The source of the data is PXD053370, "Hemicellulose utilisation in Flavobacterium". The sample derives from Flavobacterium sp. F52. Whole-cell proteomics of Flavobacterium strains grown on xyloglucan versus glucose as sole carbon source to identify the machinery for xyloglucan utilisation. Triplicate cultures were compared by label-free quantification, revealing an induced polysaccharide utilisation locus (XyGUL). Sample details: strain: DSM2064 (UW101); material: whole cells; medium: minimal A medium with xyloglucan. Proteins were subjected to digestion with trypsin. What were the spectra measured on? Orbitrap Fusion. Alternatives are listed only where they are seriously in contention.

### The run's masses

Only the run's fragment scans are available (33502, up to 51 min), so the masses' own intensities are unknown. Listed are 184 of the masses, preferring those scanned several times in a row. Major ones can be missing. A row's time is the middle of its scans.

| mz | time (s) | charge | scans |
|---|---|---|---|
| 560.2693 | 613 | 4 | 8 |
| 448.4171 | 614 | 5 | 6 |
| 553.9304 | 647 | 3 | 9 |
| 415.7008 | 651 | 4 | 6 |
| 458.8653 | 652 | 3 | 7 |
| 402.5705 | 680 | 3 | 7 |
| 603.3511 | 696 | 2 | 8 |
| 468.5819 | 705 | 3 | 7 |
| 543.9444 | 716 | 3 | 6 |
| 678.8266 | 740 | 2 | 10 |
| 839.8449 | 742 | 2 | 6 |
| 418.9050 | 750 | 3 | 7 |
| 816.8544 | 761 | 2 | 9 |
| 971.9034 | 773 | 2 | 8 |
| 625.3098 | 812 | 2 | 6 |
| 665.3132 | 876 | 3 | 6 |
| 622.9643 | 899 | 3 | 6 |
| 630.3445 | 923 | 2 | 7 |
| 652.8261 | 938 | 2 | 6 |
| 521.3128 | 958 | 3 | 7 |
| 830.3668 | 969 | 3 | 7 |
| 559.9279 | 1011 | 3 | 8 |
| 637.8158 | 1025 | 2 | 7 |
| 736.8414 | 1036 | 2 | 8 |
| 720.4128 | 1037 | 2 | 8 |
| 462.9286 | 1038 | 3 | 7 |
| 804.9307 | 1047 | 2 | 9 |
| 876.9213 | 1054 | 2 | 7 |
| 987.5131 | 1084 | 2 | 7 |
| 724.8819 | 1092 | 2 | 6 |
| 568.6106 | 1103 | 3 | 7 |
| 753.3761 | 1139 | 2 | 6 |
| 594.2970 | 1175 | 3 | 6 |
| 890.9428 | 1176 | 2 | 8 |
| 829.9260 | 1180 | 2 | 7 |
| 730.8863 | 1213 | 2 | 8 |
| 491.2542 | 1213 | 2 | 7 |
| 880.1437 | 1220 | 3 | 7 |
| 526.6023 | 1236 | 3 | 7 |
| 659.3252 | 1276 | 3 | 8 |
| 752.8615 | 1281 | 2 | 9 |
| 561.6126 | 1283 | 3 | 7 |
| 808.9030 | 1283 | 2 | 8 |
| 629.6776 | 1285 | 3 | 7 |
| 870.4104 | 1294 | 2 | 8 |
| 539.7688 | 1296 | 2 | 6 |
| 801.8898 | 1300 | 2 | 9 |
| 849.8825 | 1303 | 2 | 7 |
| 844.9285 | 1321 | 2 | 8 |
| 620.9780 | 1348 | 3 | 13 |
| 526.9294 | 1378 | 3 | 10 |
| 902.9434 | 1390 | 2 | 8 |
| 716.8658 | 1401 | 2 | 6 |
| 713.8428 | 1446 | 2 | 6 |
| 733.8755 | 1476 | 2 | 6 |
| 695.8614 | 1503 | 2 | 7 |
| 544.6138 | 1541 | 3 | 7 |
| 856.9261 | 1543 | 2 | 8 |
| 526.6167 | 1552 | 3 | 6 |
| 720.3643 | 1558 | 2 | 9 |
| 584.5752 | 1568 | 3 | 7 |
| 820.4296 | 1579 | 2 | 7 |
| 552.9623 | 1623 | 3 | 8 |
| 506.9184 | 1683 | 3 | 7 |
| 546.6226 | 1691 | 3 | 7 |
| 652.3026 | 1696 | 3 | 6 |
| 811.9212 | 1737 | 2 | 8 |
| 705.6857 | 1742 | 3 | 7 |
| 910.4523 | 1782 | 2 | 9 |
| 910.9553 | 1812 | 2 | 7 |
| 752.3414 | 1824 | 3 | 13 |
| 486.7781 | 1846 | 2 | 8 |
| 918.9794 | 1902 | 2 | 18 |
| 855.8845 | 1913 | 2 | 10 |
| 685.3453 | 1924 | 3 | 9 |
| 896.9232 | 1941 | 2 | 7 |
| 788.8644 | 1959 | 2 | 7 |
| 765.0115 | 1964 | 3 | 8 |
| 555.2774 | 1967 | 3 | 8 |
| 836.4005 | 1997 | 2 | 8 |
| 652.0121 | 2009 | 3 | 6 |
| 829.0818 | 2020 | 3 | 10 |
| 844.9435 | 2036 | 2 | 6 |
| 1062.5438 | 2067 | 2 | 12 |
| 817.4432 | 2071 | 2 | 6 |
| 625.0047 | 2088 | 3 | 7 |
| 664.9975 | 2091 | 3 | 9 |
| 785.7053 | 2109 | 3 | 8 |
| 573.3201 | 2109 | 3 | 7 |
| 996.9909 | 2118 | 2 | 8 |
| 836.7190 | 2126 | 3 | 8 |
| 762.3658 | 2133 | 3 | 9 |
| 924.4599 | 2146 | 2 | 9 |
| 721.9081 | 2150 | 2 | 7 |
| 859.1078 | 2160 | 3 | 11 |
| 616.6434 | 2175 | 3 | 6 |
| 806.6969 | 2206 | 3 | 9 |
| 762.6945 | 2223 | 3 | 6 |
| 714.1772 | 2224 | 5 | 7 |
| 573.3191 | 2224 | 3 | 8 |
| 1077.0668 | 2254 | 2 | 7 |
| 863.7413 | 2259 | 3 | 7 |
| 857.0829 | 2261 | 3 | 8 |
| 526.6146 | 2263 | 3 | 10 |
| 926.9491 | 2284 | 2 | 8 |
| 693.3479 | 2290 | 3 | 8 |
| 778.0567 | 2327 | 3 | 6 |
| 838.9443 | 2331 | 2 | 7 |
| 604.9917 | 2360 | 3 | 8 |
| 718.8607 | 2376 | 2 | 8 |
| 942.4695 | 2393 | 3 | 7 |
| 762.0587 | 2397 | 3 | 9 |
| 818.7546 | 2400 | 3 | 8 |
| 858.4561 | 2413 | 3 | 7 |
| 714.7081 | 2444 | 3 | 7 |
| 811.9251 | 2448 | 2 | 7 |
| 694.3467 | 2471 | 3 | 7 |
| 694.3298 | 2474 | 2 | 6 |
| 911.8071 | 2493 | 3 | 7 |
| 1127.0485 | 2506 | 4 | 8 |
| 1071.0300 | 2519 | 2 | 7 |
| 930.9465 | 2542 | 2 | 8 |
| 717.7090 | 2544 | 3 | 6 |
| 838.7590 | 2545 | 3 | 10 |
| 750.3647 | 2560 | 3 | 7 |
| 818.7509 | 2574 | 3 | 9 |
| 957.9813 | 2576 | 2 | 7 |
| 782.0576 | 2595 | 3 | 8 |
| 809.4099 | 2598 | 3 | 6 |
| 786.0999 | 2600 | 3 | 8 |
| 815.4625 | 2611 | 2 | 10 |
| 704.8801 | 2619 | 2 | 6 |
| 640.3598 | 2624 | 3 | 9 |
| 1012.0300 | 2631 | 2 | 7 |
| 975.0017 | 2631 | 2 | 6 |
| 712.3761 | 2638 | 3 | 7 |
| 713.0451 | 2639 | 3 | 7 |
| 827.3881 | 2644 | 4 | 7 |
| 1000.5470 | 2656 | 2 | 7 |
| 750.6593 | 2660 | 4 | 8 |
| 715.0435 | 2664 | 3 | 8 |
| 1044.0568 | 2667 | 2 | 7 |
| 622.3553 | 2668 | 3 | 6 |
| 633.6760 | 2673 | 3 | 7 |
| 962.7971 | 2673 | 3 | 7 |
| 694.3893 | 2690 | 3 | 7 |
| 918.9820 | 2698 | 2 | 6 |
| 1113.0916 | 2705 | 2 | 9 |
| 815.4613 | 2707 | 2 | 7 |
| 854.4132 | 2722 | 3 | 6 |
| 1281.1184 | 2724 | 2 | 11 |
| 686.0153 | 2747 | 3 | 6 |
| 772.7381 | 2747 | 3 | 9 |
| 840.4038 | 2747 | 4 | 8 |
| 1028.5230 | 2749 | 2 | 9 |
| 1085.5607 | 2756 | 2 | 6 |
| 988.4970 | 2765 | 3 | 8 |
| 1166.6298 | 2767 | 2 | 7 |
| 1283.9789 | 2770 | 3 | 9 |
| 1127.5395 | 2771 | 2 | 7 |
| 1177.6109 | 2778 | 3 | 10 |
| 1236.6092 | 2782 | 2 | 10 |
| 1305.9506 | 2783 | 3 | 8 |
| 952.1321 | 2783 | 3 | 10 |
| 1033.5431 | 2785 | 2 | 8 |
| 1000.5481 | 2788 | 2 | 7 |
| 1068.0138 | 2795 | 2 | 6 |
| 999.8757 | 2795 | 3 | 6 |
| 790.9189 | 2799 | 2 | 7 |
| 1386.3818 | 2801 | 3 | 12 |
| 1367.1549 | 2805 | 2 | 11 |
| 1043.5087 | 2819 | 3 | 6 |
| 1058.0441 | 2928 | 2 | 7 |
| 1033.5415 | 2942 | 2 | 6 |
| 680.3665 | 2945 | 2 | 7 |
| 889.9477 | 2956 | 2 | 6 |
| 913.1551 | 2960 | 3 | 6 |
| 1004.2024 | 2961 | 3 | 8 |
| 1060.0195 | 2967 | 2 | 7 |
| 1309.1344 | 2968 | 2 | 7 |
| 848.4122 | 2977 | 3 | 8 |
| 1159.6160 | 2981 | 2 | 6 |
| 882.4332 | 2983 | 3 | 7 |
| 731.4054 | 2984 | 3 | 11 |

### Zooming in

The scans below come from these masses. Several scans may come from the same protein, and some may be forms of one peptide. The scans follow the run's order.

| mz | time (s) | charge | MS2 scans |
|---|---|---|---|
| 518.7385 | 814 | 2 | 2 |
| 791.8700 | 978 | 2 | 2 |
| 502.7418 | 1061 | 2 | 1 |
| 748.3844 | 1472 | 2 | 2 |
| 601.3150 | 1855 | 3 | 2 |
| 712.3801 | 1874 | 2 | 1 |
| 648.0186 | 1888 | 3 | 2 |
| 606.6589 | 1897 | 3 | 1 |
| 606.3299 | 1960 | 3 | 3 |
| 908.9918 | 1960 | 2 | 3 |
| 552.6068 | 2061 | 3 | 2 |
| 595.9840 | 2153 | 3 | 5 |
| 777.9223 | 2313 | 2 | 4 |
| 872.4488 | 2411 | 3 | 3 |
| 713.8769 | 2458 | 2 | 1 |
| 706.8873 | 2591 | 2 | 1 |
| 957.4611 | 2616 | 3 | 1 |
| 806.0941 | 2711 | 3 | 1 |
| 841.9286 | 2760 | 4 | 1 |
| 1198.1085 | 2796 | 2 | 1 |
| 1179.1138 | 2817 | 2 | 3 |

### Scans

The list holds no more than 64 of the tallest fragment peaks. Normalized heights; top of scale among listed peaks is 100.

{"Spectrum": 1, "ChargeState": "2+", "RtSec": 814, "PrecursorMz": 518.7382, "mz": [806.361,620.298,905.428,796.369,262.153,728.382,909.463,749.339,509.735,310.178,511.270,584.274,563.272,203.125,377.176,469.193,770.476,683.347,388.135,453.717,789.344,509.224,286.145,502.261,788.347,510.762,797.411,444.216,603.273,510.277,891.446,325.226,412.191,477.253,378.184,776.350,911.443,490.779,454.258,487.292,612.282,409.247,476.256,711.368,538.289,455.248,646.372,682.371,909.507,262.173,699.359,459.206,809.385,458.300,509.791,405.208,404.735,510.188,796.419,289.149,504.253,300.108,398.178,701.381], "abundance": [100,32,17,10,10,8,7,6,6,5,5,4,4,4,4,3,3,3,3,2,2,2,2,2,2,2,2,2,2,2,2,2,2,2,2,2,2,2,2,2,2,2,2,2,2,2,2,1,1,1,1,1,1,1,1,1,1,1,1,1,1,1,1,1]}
Fragment annotation: 806.361 (y8), 620.298 (y6), 905.428 (y9), 262.153 (y2), 749.339 (y7), 509.735 (precursor-H2O²⁺), 563.272 (y5), 377.176 (y3), 788.347 (y8-H2O), 444.216 (y9-H2O²⁺), 603.273 (y6-NH3)
Possible sequences:
1. MVGEGSVDSR - 99%

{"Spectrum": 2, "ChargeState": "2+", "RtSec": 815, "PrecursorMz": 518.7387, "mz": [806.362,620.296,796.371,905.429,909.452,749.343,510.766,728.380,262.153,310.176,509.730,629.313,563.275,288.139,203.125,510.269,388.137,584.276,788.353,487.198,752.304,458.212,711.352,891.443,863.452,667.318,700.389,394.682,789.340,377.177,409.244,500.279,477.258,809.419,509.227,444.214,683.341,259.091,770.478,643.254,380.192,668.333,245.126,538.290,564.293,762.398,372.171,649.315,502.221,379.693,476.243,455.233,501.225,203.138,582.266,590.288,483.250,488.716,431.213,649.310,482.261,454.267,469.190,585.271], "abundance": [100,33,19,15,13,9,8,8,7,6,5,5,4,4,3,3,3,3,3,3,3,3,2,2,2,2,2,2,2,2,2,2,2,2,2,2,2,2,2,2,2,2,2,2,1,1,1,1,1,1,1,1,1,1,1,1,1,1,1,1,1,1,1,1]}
Same precursor as scan 1 and at about the same time. Shared peaks include scan 1's y2, y3, y5, y6, y7, y8 and y9.
Fragment annotation: 806.362 (y8), 620.296 (y6), 905.429 (y9), 749.343 (y7), 262.153 (y2), 509.730 (precursor-H2O²⁺), 563.275 (y5), 288.139 (b3), 203.125 (a2), 788.353 (y8-H2O), 394.682 (y8-H2O²⁺), 789.340 (y8-NH3), 377.177 (y3), 444.214 (y9-H2O²⁺), 245.126 (y2-NH3), 476.243 (y4)
Possible sequences:
1. MVGEGSVDSR - 99%

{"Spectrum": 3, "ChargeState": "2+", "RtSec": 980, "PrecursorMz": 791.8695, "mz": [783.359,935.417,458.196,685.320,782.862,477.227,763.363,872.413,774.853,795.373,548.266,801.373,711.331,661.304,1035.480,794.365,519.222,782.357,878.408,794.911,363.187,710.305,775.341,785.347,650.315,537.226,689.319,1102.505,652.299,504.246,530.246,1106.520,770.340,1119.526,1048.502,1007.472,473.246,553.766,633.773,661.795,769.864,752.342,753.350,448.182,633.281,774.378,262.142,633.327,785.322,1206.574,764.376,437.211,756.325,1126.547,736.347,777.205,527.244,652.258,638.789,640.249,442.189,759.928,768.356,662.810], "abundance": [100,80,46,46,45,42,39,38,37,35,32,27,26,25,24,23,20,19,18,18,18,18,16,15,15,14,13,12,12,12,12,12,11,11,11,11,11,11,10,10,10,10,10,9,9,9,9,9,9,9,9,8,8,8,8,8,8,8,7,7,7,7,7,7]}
Fragment annotation: 783.359 (precursor-NH3²⁺), 458.196 (b4), 782.862 (precursor-H2O²⁺), 477.227 (y4), 872.413 (b8), 548.266 (y5), 801.373 (b7), 711.331 (y6), 661.304 (b12²⁺), 1035.480 (b9), 782.357 (y7), 363.187 (y3), 710.305 (b13-NH3²⁺), 652.299 (b12-H2O²⁺), 1106.520 (b10), 1007.472 (a9), 553.766 (b10²⁺), 262.142 (y2)
Possible sequences:
1. REGDITEAYANTDK - 99%

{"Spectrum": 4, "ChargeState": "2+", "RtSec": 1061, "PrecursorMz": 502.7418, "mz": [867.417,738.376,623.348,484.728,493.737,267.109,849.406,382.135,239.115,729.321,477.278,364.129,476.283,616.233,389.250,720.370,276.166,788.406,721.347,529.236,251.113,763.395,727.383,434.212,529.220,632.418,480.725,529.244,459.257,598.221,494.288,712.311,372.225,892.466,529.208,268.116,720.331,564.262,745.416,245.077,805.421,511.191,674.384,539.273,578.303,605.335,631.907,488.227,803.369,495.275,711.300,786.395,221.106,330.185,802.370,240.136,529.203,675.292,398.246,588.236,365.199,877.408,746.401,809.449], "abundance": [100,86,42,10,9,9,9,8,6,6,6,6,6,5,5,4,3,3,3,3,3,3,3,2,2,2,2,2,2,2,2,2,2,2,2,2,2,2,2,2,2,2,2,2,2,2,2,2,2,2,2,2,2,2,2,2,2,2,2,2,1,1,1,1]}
Fragment annotation: 867.417 (y7), 738.376 (y6), 623.348 (y5), 493.737 (precursor-H2O²⁺), 267.109 (b2), 849.406 (y7-H2O), 382.135 (b3), 239.115 (a2), 729.321 (b6), 364.129 (b3-H2O), 476.283 (y4), 616.233 (b5), 389.250 (y3), 720.370 (y6-H2O), 276.166 (y2), 721.347 (y6-NH3), 434.212 (y7²⁺), 459.257 (y4-NH3), 598.221 (b5-H2O), 372.225 (y3-NH3), 245.077 (int(ED)), 511.191 (b4-H2O), 605.335 (y5-H2O), 711.300 (b6-H2O), 529.203 (b4), 588.236 (a5)
Possible sequences:
1. HEDFSLTR - 99%

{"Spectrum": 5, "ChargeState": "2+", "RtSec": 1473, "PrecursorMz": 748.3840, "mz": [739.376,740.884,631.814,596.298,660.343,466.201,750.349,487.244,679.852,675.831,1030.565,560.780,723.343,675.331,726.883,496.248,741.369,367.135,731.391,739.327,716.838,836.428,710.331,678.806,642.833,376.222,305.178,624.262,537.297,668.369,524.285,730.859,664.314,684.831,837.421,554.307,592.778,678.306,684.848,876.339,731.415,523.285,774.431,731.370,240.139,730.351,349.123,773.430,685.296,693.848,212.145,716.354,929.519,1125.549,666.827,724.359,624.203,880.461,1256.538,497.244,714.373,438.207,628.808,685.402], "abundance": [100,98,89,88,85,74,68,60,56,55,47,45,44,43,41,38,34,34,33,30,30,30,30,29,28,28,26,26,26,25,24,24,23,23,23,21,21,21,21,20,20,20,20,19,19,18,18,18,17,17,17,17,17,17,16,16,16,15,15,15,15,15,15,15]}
Fragment annotation: 739.376 (precursor-H2O²⁺), 631.814 (b12²⁺), 596.298 (b11²⁺), 660.343 (y6), 466.201 (b4), 487.244 (b9²⁺), 679.852 (y13²⁺), 675.831 (b13²⁺ iso1), 1030.565 (y10), 560.780 (b10²⁺), 723.343 (b7), 675.331 (b13²⁺), 367.135 (b3), 836.428 (b8), 376.222 (y4), 305.178 (y3), 624.262 (b6), 523.285 (y5), 349.123 (b3-H2O), 773.430 (y7), 929.519 (y9), 666.827 (b13-NH3²⁺), 438.207 (a4)
Possible sequences:
1. HNDVTGVIHFAASK - 99%

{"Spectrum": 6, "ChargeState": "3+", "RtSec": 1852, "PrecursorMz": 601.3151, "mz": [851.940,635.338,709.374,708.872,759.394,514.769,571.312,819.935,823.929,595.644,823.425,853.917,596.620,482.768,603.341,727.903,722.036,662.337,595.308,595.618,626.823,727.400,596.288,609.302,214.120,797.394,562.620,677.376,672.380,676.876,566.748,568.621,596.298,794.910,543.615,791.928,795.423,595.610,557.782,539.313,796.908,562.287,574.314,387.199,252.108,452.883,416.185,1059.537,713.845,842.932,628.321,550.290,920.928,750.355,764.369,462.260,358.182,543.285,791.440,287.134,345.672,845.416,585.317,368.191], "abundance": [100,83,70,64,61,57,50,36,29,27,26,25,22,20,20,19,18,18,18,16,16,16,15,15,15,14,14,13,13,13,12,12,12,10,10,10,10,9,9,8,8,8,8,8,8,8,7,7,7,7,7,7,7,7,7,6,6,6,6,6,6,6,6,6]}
Fragment annotation: 851.940 (y15²⁺), 635.338 (y10²⁺), 709.374 (y11²⁺ iso1), 708.872 (y11²⁺), 759.394 (y12²⁺), 514.769 (y8²⁺), 571.312 (y9²⁺), 819.935 (y15-CH4SO²⁺), 823.929 (y14²⁺ iso1), 595.644 (precursor-NH3³⁺), 823.425 (y14²⁺), 482.768 (y8-CH4SO²⁺), 603.341 (y10-CH4SO²⁺), 727.903 (y12-CH4SO²⁺ iso1), 595.308 (precursor-H2O³⁺), 626.823 (y10-NH3²⁺), 727.400 (y12-CH4SO²⁺), 214.120 (b3), 677.376 (y11-CH4SO²⁺ iso1), 676.876 (y11-CH4SO²⁺), 794.910 (y13²⁺), 539.313 (y9-CH4SO²⁺), 387.199 (y3), 842.932 (y15-H2O²⁺), 358.182 (int(IPM(ox))), 287.134 (int(GGAT)), 368.191 (b5-H2O)
Possible sequences:
1. VGGATFQIPM(ox)QIRPDR - 99%

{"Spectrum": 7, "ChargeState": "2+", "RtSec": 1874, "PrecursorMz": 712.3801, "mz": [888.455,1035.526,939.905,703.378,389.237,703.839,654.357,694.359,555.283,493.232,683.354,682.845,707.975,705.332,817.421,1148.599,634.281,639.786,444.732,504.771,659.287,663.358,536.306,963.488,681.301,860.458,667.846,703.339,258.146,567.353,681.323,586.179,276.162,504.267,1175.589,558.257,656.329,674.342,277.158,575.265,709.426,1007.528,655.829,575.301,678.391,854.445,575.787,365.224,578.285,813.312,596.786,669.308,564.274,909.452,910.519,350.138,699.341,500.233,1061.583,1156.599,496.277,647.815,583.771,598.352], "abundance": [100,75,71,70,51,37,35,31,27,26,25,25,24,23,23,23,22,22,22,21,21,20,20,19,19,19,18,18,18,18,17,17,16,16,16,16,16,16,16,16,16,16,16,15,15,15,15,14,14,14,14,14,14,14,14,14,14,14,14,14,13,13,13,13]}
Fragment annotation: 888.455 (b8), 1035.526 (b9), 703.378 (precursor-H2O²⁺), 389.237 (y3), 654.357 (b6), 555.283 (b5), 817.421 (b7), 1148.599 (b10), 444.732 (b8²⁺), 536.306 (y4), 860.458 (a8), 258.146 (y2-H2O), 1007.528 (a9)
Possible sequences:
1. RPVSDVYAFIEK - 99%

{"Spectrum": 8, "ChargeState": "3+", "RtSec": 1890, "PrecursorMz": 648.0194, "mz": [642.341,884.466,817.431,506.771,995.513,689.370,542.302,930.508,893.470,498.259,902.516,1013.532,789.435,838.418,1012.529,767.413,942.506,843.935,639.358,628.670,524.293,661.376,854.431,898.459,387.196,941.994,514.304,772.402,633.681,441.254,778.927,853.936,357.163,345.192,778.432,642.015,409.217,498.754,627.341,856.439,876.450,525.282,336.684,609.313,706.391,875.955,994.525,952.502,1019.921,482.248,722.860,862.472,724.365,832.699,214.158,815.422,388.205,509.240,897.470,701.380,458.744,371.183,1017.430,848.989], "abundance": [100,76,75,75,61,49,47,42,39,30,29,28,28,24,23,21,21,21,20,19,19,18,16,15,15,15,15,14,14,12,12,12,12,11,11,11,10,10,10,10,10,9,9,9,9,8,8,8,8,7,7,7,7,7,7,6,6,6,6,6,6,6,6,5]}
Fragment annotation: 642.341 (precursor-NH3³⁺), 884.466 (b16²⁺), 817.431 (b8), 506.771 (y8²⁺), 995.513 (y8-NH3), 689.370 (b7), 542.302 (b6), 930.508 (b9), 893.470 (y16²⁺), 498.259 (y8-NH3²⁺), 902.516 (a9), 1013.532 (y8 iso1), 789.435 (a8), 1012.529 (y8), 767.413 (y6-NH3), 843.935 (y15²⁺), 639.358 (y5-NH3), 524.293 (b6-H2O), 661.376 (a7), 898.459 (y7-NH3), 387.196 (y3), 514.304 (a6), 441.254 (b5), 778.927 (b14²⁺ iso1), 345.192 (b7²⁺), 778.432 (b14²⁺), 642.015 (precursor-H2O³⁺), 409.217 (b8²⁺), 627.341 (y10²⁺), 876.450 (b16-NH3²⁺ iso1), 525.282 (y4-H2O), 875.955 (b16-NH3²⁺), 994.525 (y8-H2O), 815.422 (y14²⁺), 897.470 (y7-H2O)
Possible sequences:
1. RVGGATFQIPMQIRPDR - 99%

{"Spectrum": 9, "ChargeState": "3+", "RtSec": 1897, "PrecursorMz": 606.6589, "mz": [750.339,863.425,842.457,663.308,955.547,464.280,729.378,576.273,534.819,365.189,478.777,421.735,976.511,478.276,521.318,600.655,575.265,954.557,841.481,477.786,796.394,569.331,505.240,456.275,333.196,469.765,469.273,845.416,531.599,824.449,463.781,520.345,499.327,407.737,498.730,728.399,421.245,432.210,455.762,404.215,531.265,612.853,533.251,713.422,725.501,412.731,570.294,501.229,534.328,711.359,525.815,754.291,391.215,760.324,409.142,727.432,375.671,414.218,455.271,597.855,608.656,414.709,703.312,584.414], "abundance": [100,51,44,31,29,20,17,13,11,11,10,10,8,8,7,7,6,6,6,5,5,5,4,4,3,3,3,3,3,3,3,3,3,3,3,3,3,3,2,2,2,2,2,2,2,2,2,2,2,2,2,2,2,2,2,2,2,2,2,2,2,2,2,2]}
Fragment annotation: 750.339 (y7), 863.425 (y8), 842.457 (b7), 663.308 (y6), 955.547 (b8), 729.378 (b6), 576.273 (y5), 534.819 (b9²⁺), 365.189 (b6²⁺), 421.735 (b7²⁺), 976.511 (y9), 478.276 (b8²⁺), 600.655 (precursor-H2O³⁺), 569.331 (b10-H2O²⁺), 505.240 (y4), 333.196 (y2), 469.765 (b8-NH3²⁺), 469.273 (b8-H2O²⁺), 845.416 (y8-H2O), 824.449 (b7-H2O), 499.327 (b4), 432.210 (y8²⁺), 612.853 (b11-H2O²⁺), 412.731 (b7-H2O²⁺), 711.359 (b6-H2O), 525.815 (b9-H2O²⁺), 375.671 (y7²⁺)
Possible sequences:
1. KKELN(deam)DLLLSSADGWK - 90%

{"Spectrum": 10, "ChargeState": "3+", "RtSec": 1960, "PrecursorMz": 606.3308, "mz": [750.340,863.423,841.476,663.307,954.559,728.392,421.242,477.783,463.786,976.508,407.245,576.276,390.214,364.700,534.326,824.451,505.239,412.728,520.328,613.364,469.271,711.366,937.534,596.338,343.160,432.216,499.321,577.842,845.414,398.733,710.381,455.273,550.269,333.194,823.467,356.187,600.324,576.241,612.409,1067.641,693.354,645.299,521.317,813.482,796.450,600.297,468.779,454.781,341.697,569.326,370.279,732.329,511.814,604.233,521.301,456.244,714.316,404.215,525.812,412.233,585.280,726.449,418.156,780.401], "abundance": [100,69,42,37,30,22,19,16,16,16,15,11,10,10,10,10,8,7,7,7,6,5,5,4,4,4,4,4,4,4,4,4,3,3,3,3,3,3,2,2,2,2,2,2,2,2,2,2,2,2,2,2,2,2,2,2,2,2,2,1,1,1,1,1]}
Against scan 9, this peptide measures about 0.98 Da lighter. The peaks in common include that scan's y2, y4, y5, y6, y7, y8, y8²⁺ and y9. Shifted by that mass, divided by the ion's charge: scan 9's b6 to 728.392, b6²⁺ to 364.700, b7 to 841.476, b7²⁺ to 421.242, b8 to 954.559.
Fragment annotation: 750.340 (y7), 863.423 (y8), 841.476 (b7), 663.307 (y6), 954.559 (b8), 728.392 (b6), 421.242 (b7²⁺), 477.783 (b8²⁺), 976.508 (y9), 576.276 (y5), 390.214 (y3), 364.700 (b6²⁺), 534.326 (b9²⁺), 824.451 (b7-NH3), 505.239 (y4), 412.728 (b7-NH3²⁺), 613.364 (b5), 469.271 (b8-NH3²⁺), 711.366 (b6-NH3), 937.534 (b8-NH3), 596.338 (b5-NH3), 343.160 (int(LND)), 432.216 (y8²⁺), 499.321 (b4), 577.842 (b10²⁺), 845.414 (y8-H2O), 710.381 (b6-H2O), 333.194 (y2), 823.467 (b7-H2O), 356.187 (b6-NH3²⁺), 600.324 (precursor-H2O³⁺), 1067.641 (b9), 645.299 (y6-H2O), 813.482 (a7), 468.779 (b8-H2O²⁺), 569.326 (b10-NH3²⁺), 732.329 (y7-H2O), 456.244 (int(LNDL)), 525.812 (b9-NH3²⁺), 412.233 (b7-H2O²⁺)
Possible sequences:
1. KKELNDLLLSSADGWK - 99%

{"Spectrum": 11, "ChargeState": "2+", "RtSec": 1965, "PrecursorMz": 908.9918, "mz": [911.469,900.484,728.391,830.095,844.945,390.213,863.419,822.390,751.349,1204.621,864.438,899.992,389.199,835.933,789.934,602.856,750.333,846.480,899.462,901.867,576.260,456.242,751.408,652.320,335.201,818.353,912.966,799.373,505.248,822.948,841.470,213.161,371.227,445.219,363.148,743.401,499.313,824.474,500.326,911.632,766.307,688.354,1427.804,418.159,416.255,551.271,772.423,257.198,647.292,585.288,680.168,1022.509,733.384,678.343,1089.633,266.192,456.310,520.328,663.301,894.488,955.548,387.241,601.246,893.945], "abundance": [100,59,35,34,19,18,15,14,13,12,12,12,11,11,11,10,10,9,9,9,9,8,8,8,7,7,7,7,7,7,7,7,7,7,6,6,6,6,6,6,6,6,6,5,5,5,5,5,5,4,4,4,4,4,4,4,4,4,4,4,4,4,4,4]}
The same neutral mass as scan 10, in a different charge state and at about the same time. The peaks in common include scan 10's b6, b7, y3, y4, y6, y7 and y8.
Fragment annotation: 900.484 (precursor-NH3²⁺), 728.391 (b6), 844.945 (y15²⁺), 390.213 (y3), 863.419 (y8), 1204.621 (y11), 899.992 (precursor-H2O²⁺), 835.933 (b15²⁺), 750.333 (y7), 456.242 (int(LNDL)), 505.248 (y4), 841.470 (b7), 371.227 (int(KEL)), 257.198 (b2), 663.301 (y6)
Possible sequences:
1. KKELNDLLLSSADGWK - 99%

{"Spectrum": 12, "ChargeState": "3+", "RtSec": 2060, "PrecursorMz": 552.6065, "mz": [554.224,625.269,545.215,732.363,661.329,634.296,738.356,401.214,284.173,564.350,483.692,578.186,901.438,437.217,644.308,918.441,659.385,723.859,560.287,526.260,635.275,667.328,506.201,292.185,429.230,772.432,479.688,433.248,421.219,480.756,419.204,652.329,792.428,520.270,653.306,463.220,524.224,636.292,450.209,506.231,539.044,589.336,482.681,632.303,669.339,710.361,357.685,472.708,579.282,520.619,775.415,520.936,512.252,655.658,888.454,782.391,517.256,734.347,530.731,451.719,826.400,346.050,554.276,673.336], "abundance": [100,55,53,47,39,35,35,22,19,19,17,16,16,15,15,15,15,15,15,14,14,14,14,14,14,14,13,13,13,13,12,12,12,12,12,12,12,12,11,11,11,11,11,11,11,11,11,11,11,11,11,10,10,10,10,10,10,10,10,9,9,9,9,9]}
Fragment annotation: 625.269 (b5), 732.363 (y6), 661.329 (y5), 738.356 (b6), 284.173 (y2), 644.308 (y5-NH3), 918.441 (y7), 560.287 (y4), 710.361 (a6), 357.685 (y6-H2O²⁺), 673.336 (int(PEFIW))
Possible sequences:
1. NHPEFIWATFEHK - 90%

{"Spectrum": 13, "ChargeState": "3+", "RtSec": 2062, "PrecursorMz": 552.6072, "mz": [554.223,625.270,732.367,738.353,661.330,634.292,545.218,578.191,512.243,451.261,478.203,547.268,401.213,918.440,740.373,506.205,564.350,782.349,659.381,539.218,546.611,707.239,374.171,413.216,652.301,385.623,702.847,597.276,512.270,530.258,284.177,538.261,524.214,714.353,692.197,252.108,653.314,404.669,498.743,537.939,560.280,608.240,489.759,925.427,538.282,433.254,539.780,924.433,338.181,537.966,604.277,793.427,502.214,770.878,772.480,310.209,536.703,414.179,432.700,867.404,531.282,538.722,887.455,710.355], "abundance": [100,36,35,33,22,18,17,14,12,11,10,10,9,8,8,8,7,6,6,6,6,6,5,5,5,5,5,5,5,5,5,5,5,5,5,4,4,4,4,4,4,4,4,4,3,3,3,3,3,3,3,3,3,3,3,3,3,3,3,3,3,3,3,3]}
The same precursor as scan 12 and at about the same time. The peaks in common include that scan's b5, b6, y4, y5, y6 and y7.
Fragment annotation: 625.270 (b5), 732.367 (y6), 738.353 (b6), 661.330 (y5), 478.203 (b4), 918.440 (y7), 374.171 (int(PEF)), 413.216 (y3), 702.847 (y11²⁺), 597.276 (a5), 714.353 (y6-H2O), 252.108 (b2), 560.280 (y4), 608.240 (b5-NH3), 924.433 (b7), 710.355 (a6)
Possible sequences:
1. NHPEFIWATFEHK - 90%

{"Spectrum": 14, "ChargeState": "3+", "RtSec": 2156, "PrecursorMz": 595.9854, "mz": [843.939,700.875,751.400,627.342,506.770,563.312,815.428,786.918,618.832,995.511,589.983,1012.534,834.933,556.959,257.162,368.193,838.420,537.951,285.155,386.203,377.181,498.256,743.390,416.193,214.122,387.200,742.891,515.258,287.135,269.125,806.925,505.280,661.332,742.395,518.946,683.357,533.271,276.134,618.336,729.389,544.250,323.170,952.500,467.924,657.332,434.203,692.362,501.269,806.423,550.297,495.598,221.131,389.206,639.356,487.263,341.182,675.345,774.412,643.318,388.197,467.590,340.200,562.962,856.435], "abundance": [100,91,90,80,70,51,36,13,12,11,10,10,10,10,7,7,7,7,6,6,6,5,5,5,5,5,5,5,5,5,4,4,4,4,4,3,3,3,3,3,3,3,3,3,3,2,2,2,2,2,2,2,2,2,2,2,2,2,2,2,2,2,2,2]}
Against scan 6, this peptide measures about 15.99 Da lighter. The peaks in common include scan 6's y3. Shifted by that mass, divided by the ion's charge: scan 6's y8²⁺ to 506.770, y9²⁺ to 563.312, y10²⁺ to 627.342, y11²⁺ to 700.875, y12²⁺ to 751.400.
Fragment annotation: 843.939 (y15²⁺), 700.875 (y11²⁺), 751.400 (y12²⁺), 627.342 (y10²⁺), 506.770 (y8²⁺), 563.312 (y9²⁺), 815.428 (y14²⁺), 786.918 (y13²⁺), 618.832 (y10-NH3²⁺), 995.511 (y8-NH3), 589.983 (precursor-H2O³⁺), 1012.534 (y8), 834.933 (y15-H2O²⁺), 257.162 (a4), 368.193 (b5-H2O), 285.155 (b4), 386.203 (b5), 377.181 (int(TFQ)), 498.256 (y8-NH3²⁺), 743.390 (y12-NH3²⁺ iso1), 387.200 (y3), 742.891 (y12-NH3²⁺), 515.258 (b6-H2O), 287.135 (int(GGAT)), 661.332 (b7), 742.395 (y12-H2O²⁺), 533.271 (b6), 276.134 (int(FQ)), 618.336 (y10-H2O²⁺), 692.362 (y11-NH3²⁺), 806.423 (b15²⁺), 639.356 (y5-NH3), 774.412 (b8), 643.318 (b7-H2O), 562.962 (y15³⁺)
Possible sequences:
1. VGGATFQIPMQIRPDR - 99%

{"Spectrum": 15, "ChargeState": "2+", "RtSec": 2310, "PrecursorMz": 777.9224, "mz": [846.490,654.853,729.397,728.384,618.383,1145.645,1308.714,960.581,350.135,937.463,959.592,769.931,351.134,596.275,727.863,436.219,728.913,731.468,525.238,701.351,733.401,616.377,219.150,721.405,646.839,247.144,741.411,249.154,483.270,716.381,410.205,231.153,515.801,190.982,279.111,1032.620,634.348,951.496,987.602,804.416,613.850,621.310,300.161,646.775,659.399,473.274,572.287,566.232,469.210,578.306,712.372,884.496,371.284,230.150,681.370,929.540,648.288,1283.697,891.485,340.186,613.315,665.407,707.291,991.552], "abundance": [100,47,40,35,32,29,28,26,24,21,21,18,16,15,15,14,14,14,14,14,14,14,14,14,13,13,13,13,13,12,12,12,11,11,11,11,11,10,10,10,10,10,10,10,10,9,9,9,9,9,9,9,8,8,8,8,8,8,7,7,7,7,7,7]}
Fragment annotation: 846.490 (y7), 654.853 (y11²⁺), 728.384 (y12²⁺), 618.383 (y5), 1145.645 (y10), 1308.714 (y11), 350.135 (int(YDA)), 937.463 (b8), 959.592 (y8), 596.275 (b5), 731.468 (y6), 525.238 (b4), 219.150 (a2), 247.144 (b2), 410.205 (b3), 515.801 (y9²⁺), 230.150 (int(TK))
Possible sequences:
1. VFYDAIDIIETKK - 99%

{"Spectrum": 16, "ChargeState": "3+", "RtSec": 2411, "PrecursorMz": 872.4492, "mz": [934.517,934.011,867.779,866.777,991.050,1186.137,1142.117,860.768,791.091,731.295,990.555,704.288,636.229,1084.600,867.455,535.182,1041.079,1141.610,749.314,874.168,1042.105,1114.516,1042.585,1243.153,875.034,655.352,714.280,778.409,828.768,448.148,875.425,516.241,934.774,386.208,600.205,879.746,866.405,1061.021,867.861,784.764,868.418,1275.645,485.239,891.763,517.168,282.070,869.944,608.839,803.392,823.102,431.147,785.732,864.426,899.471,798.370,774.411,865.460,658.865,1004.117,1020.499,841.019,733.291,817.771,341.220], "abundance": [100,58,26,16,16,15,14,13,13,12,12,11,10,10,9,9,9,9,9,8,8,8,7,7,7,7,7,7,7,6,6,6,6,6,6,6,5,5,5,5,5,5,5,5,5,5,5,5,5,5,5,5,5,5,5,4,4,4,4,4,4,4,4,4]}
Fragment annotation: 934.517 (y16²⁺ iso1), 934.011 (y16²⁺), 866.777 (precursor-NH3³⁺), 991.050 (y17²⁺ iso1), 1142.117 (y20²⁺ iso1), 731.295 (b7-H2O), 990.555 (y17²⁺), 636.229 (b6), 1084.600 (y19²⁺), 535.182 (b5), 1041.079 (y18²⁺), 1141.610 (y20²⁺), 749.314 (b7), 655.352 (y11²⁺), 828.768 (y22³⁺), 448.148 (b4), 517.168 (b5-H2O)
Possible sequences:
1. MDSNSTLPLLSFPSHKPYWVAPK - 90%

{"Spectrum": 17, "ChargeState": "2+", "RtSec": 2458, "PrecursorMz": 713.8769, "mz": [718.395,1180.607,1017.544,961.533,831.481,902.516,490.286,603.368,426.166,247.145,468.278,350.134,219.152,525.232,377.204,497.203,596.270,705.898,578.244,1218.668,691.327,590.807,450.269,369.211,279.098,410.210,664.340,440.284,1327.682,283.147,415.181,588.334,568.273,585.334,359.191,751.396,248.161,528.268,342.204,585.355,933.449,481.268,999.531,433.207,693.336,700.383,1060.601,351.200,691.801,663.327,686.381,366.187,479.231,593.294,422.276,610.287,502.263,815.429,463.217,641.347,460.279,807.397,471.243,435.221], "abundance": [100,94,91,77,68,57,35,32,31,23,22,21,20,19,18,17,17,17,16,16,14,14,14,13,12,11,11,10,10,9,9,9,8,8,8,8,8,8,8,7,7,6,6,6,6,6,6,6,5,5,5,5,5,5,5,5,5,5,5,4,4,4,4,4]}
Compared with scan 15, this peptide measures about 128.09 Da lighter. Recurring here: scan 15's b2, b3, b4 and b5. Shifted by that mass: that scan's y5 to 490.286 (y4 here), y6 to 603.368 (y5 here), y7 to 718.395 (y6 here), y10 to 1017.544 (y9 here), y11 to 1180.607 (y10 here).
Fragment annotation: 718.395 (y6), 1180.607 (y10), 1017.544 (y9), 831.481 (y7), 902.516 (y8), 490.286 (y4), 603.368 (y5), 426.166 (int(FYD)), 247.145 (b2), 350.134 (int(YDA)), 219.152 (a2), 525.232 (b4), 377.204 (y3), 497.203 (int(FYDA)), 596.270 (b5), 590.807 (y10²⁺), 279.098 (int(YD)), 410.210 (b3), 664.340 (y11²⁺), 1327.682 (y11), 415.181 (int(DAID)), 568.273 (a5), 359.191 (y3-H2O), 248.161 (y2), 342.204 (int(IDI)), 585.355 (y5-H2O), 999.531 (y9-H2O), 700.383 (y6-H2O), 463.217 (int(YDAI)), 471.243 (int(DIIE))
Possible sequences:
1. VFYDAIDIIETK - 99%

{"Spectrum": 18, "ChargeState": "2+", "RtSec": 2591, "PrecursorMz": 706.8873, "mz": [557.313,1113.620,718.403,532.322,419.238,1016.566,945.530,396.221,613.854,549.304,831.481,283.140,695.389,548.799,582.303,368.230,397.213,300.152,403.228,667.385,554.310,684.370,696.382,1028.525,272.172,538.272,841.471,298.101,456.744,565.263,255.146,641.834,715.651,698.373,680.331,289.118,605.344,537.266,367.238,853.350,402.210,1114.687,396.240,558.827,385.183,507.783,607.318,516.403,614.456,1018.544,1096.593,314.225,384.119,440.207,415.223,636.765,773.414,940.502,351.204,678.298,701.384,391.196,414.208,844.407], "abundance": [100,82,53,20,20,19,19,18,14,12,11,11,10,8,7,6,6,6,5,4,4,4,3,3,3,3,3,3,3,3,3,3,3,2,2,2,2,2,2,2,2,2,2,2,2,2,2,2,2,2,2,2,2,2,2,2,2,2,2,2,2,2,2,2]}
Fragment annotation: 557.313 (y9²⁺), 1113.620 (y9), 718.403 (y5), 532.322 (y4), 419.238 (y3), 1016.566 (y8), 945.530 (y7), 396.221 (int(IPAN)), 613.854 (y10²⁺), 831.481 (y6), 283.140 (int(PAN)), 695.389 (int(PANLWL)), 548.799 (y9-NH3²⁺), 582.303 (int(PANLW)), 300.152 (b3), 272.172 (y2), 565.263 (b6-NH3), 255.146 (y2-NH3), 698.373 (precursor-NH3²⁺), 605.344 (y10-NH3²⁺), 402.210 (y3-NH3), 1096.593 (y9-NH3), 701.384 (y5-NH3)
Possible sequences:
1. GEIPANLWLFPR - 85%
2. GEIPANLWIFPR - 15%

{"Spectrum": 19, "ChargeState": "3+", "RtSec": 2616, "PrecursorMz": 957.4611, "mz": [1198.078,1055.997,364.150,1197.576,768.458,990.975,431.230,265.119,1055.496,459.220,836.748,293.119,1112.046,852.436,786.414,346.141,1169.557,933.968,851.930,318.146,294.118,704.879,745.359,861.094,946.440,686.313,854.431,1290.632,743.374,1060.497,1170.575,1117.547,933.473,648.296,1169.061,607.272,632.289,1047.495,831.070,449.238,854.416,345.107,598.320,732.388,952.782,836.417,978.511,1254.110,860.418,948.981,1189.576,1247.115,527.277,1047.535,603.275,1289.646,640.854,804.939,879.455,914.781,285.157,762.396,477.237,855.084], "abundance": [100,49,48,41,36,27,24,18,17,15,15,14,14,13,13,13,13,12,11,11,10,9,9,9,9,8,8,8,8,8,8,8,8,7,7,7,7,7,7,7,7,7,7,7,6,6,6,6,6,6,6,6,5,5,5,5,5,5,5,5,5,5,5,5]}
Fragment annotation: 1198.078 (y21²⁺ iso1), 364.150 (b3), 1197.576 (y21²⁺), 768.458 (y7), 990.975 (y17²⁺), 265.119 (a2), 1055.496 (y18²⁺), 459.220 (b4-H2O), 836.748 (y22³⁺ iso1), 293.119 (b2), 1112.046 (y19²⁺), 852.436 (y15²⁺ iso1), 786.414 (y14²⁺), 346.141 (b3-H2O), 1169.557 (y20²⁺ iso1), 933.968 (y16²⁺ iso1), 851.930 (y15²⁺), 704.879 (y13²⁺), 743.374 (b7-H2O), 933.473 (y16²⁺), 648.296 (b6), 1169.061 (y20²⁺), 449.238 (a4), 836.417 (y22³⁺), 1254.110 (y22²⁺), 1289.646 (y23²⁺), 640.854 (y11²⁺), 285.157 (int(IGN)), 477.237 (b4)
Possible sequences:
1. EYAIGNLEDYMYGADFLHPNPSLLK - 99%

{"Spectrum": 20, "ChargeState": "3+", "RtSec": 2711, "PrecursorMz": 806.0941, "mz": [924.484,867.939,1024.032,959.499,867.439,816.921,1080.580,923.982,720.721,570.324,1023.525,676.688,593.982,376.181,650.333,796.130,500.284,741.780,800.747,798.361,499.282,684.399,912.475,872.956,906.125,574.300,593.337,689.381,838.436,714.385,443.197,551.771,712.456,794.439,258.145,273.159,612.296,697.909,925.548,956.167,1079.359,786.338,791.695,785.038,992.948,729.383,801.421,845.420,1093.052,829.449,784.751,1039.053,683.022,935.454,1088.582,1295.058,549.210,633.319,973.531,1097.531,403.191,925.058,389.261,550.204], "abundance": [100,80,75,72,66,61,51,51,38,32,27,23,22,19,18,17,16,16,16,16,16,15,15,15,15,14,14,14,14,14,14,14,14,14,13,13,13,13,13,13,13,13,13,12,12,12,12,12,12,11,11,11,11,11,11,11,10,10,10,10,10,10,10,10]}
Fragment annotation: 924.484 (y16²⁺ iso1), 867.939 (y15²⁺ iso1), 959.499 (y17²⁺), 867.439 (y15²⁺), 816.921 (y14²⁺), 923.982 (y16²⁺), 570.324 (b6), 1023.525 (y18²⁺), 650.333 (y11²⁺), 499.282 (b5), 258.145 (b3)
Possible sequences:
1. TGVLQALTGLYTEVEANVRPER - 90%

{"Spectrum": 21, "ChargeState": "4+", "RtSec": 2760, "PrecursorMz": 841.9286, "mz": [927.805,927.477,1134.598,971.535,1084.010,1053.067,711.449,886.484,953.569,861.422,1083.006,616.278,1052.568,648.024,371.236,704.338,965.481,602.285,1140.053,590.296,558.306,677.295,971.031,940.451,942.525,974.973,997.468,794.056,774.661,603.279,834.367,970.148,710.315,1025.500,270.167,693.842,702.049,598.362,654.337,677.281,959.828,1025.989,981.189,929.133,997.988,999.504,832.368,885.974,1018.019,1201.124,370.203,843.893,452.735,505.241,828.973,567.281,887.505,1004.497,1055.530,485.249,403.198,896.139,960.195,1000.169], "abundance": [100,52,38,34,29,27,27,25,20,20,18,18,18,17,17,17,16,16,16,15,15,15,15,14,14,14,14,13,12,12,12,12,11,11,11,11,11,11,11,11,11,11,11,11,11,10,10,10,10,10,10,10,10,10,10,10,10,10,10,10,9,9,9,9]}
Fragment annotation: 927.805 (y24³⁺ iso1), 927.477 (y24³⁺), 971.535 (y17²⁺ iso1), 1053.067 (y18²⁺ iso1), 1052.568 (y18²⁺), 965.481 (y25³⁺), 971.031 (y17²⁺), 942.525 (y16²⁺), 702.049 (y18³⁺), 885.974 (y15²⁺), 370.203 (b4), 567.281 (b6-H2O)
Possible sequences:
1. GNVVTNPGDLMYYGIDATIKYSFQELIKSK - 60%

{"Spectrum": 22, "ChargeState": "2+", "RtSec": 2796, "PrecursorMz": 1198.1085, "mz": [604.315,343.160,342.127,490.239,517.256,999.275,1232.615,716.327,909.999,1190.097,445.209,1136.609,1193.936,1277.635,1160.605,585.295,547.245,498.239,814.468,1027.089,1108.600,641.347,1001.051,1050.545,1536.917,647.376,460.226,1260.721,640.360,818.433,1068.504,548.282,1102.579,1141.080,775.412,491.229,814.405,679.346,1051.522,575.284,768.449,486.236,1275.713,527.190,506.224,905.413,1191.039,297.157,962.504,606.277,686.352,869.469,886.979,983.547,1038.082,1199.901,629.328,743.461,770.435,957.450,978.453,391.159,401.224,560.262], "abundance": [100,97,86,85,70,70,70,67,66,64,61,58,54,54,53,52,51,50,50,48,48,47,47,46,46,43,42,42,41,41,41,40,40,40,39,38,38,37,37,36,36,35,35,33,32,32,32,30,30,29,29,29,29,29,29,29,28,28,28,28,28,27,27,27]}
Fragment annotation: -
Possible sequences: unassigned

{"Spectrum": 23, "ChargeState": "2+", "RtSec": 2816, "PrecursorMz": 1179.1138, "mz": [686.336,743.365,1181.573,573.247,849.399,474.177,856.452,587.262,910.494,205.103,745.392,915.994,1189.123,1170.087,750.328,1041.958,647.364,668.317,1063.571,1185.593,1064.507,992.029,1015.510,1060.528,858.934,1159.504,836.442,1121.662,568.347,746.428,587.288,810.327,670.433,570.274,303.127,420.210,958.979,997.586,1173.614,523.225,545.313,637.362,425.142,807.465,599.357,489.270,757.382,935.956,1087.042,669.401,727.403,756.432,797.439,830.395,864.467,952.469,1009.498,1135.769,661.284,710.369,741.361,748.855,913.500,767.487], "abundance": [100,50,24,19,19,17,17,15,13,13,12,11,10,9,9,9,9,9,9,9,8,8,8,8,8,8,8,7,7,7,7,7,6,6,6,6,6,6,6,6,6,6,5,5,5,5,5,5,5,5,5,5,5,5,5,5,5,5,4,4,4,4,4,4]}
Fragment annotation: 686.336 (b6), 743.365 (y6), 849.399 (b7), 474.177 (b4), 856.452 (y7), 587.262 (b5), 1170.087 (precursor-H2O²⁺), 668.317 (b6-H2O), 1185.593 (y10), 836.442 (y14²⁺)
Possible sequences:
1. NTEELVYPLLSEIIPDLDQR - 90%

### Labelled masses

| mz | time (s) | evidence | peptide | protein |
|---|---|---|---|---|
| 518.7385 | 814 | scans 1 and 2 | MVGEGSVDSR | - |
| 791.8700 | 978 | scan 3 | REGDITEAYANTDK | UDP-glucose 4-epimerase (A0A444W222) |
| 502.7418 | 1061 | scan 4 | HEDFSLTR | - |
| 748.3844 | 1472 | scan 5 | HNDVTGVIHFAASK | UDP-glucose 4-epimerase (A0A444W222) |
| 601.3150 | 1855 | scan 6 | VGGATFQIPM(ox)QIRPDR | rpsG |
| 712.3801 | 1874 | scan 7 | RPVSDVYAFIEK | - |
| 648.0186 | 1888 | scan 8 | RVGGATFQIPMQIRPDR | rpsG |
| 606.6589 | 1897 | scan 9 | KKELN(deam)DLLLSSADGWK | - |
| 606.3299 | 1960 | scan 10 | KKELNDLLLSSADGWK | - |
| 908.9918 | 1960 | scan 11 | KKELNDLLLSSADGWK | - |
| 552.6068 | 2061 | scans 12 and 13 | NHPEFIWATFEHK | - |
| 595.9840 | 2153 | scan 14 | VGGATFQIPMQIRPDR | rpsG |
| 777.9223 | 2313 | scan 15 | VFYDAIDIIETKK | rpsG |
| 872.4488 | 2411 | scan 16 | MDSNSTLPLLSFPSHKPYWVAPK | - |
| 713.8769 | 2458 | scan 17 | VFYDAIDIIETK | rpsG |
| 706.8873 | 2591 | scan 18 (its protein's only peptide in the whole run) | GEIPANLWLFPR | Choloylglycine hydrolase (A0A444VYL7) (rests on one peptide) |
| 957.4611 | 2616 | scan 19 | EYAIGNLEDYMYGADFLHPNPSLLK | - |
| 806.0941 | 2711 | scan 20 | TGVLQALTGLYTEVEANVRPER | - |
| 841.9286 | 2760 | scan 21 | GNVVTNPGDLMYYGIDATIKYSFQELIKSK (uncertain) | - |
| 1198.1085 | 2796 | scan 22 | unlabelled | - |
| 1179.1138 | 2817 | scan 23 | NTEELVYPLLSEIIPDLDQR | - |

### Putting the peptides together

- Scans 3 and 5: 2 peptides of UDP-glucose 4-epimerase (NU08_1483, A0A444W222, Flavobacterium anhuiense). These scans cover residues 72-85 and 295-308 of its 338 residues.
- Scans 6, 8, 14, 15 and 17: 4 peptides of Small ribosomal subunit protein uS7 (rpsG, A0A1G5J6L1, Flavobacterium anhuiense). These scans cover residues 41-53 and 81-97 of its 158 residues.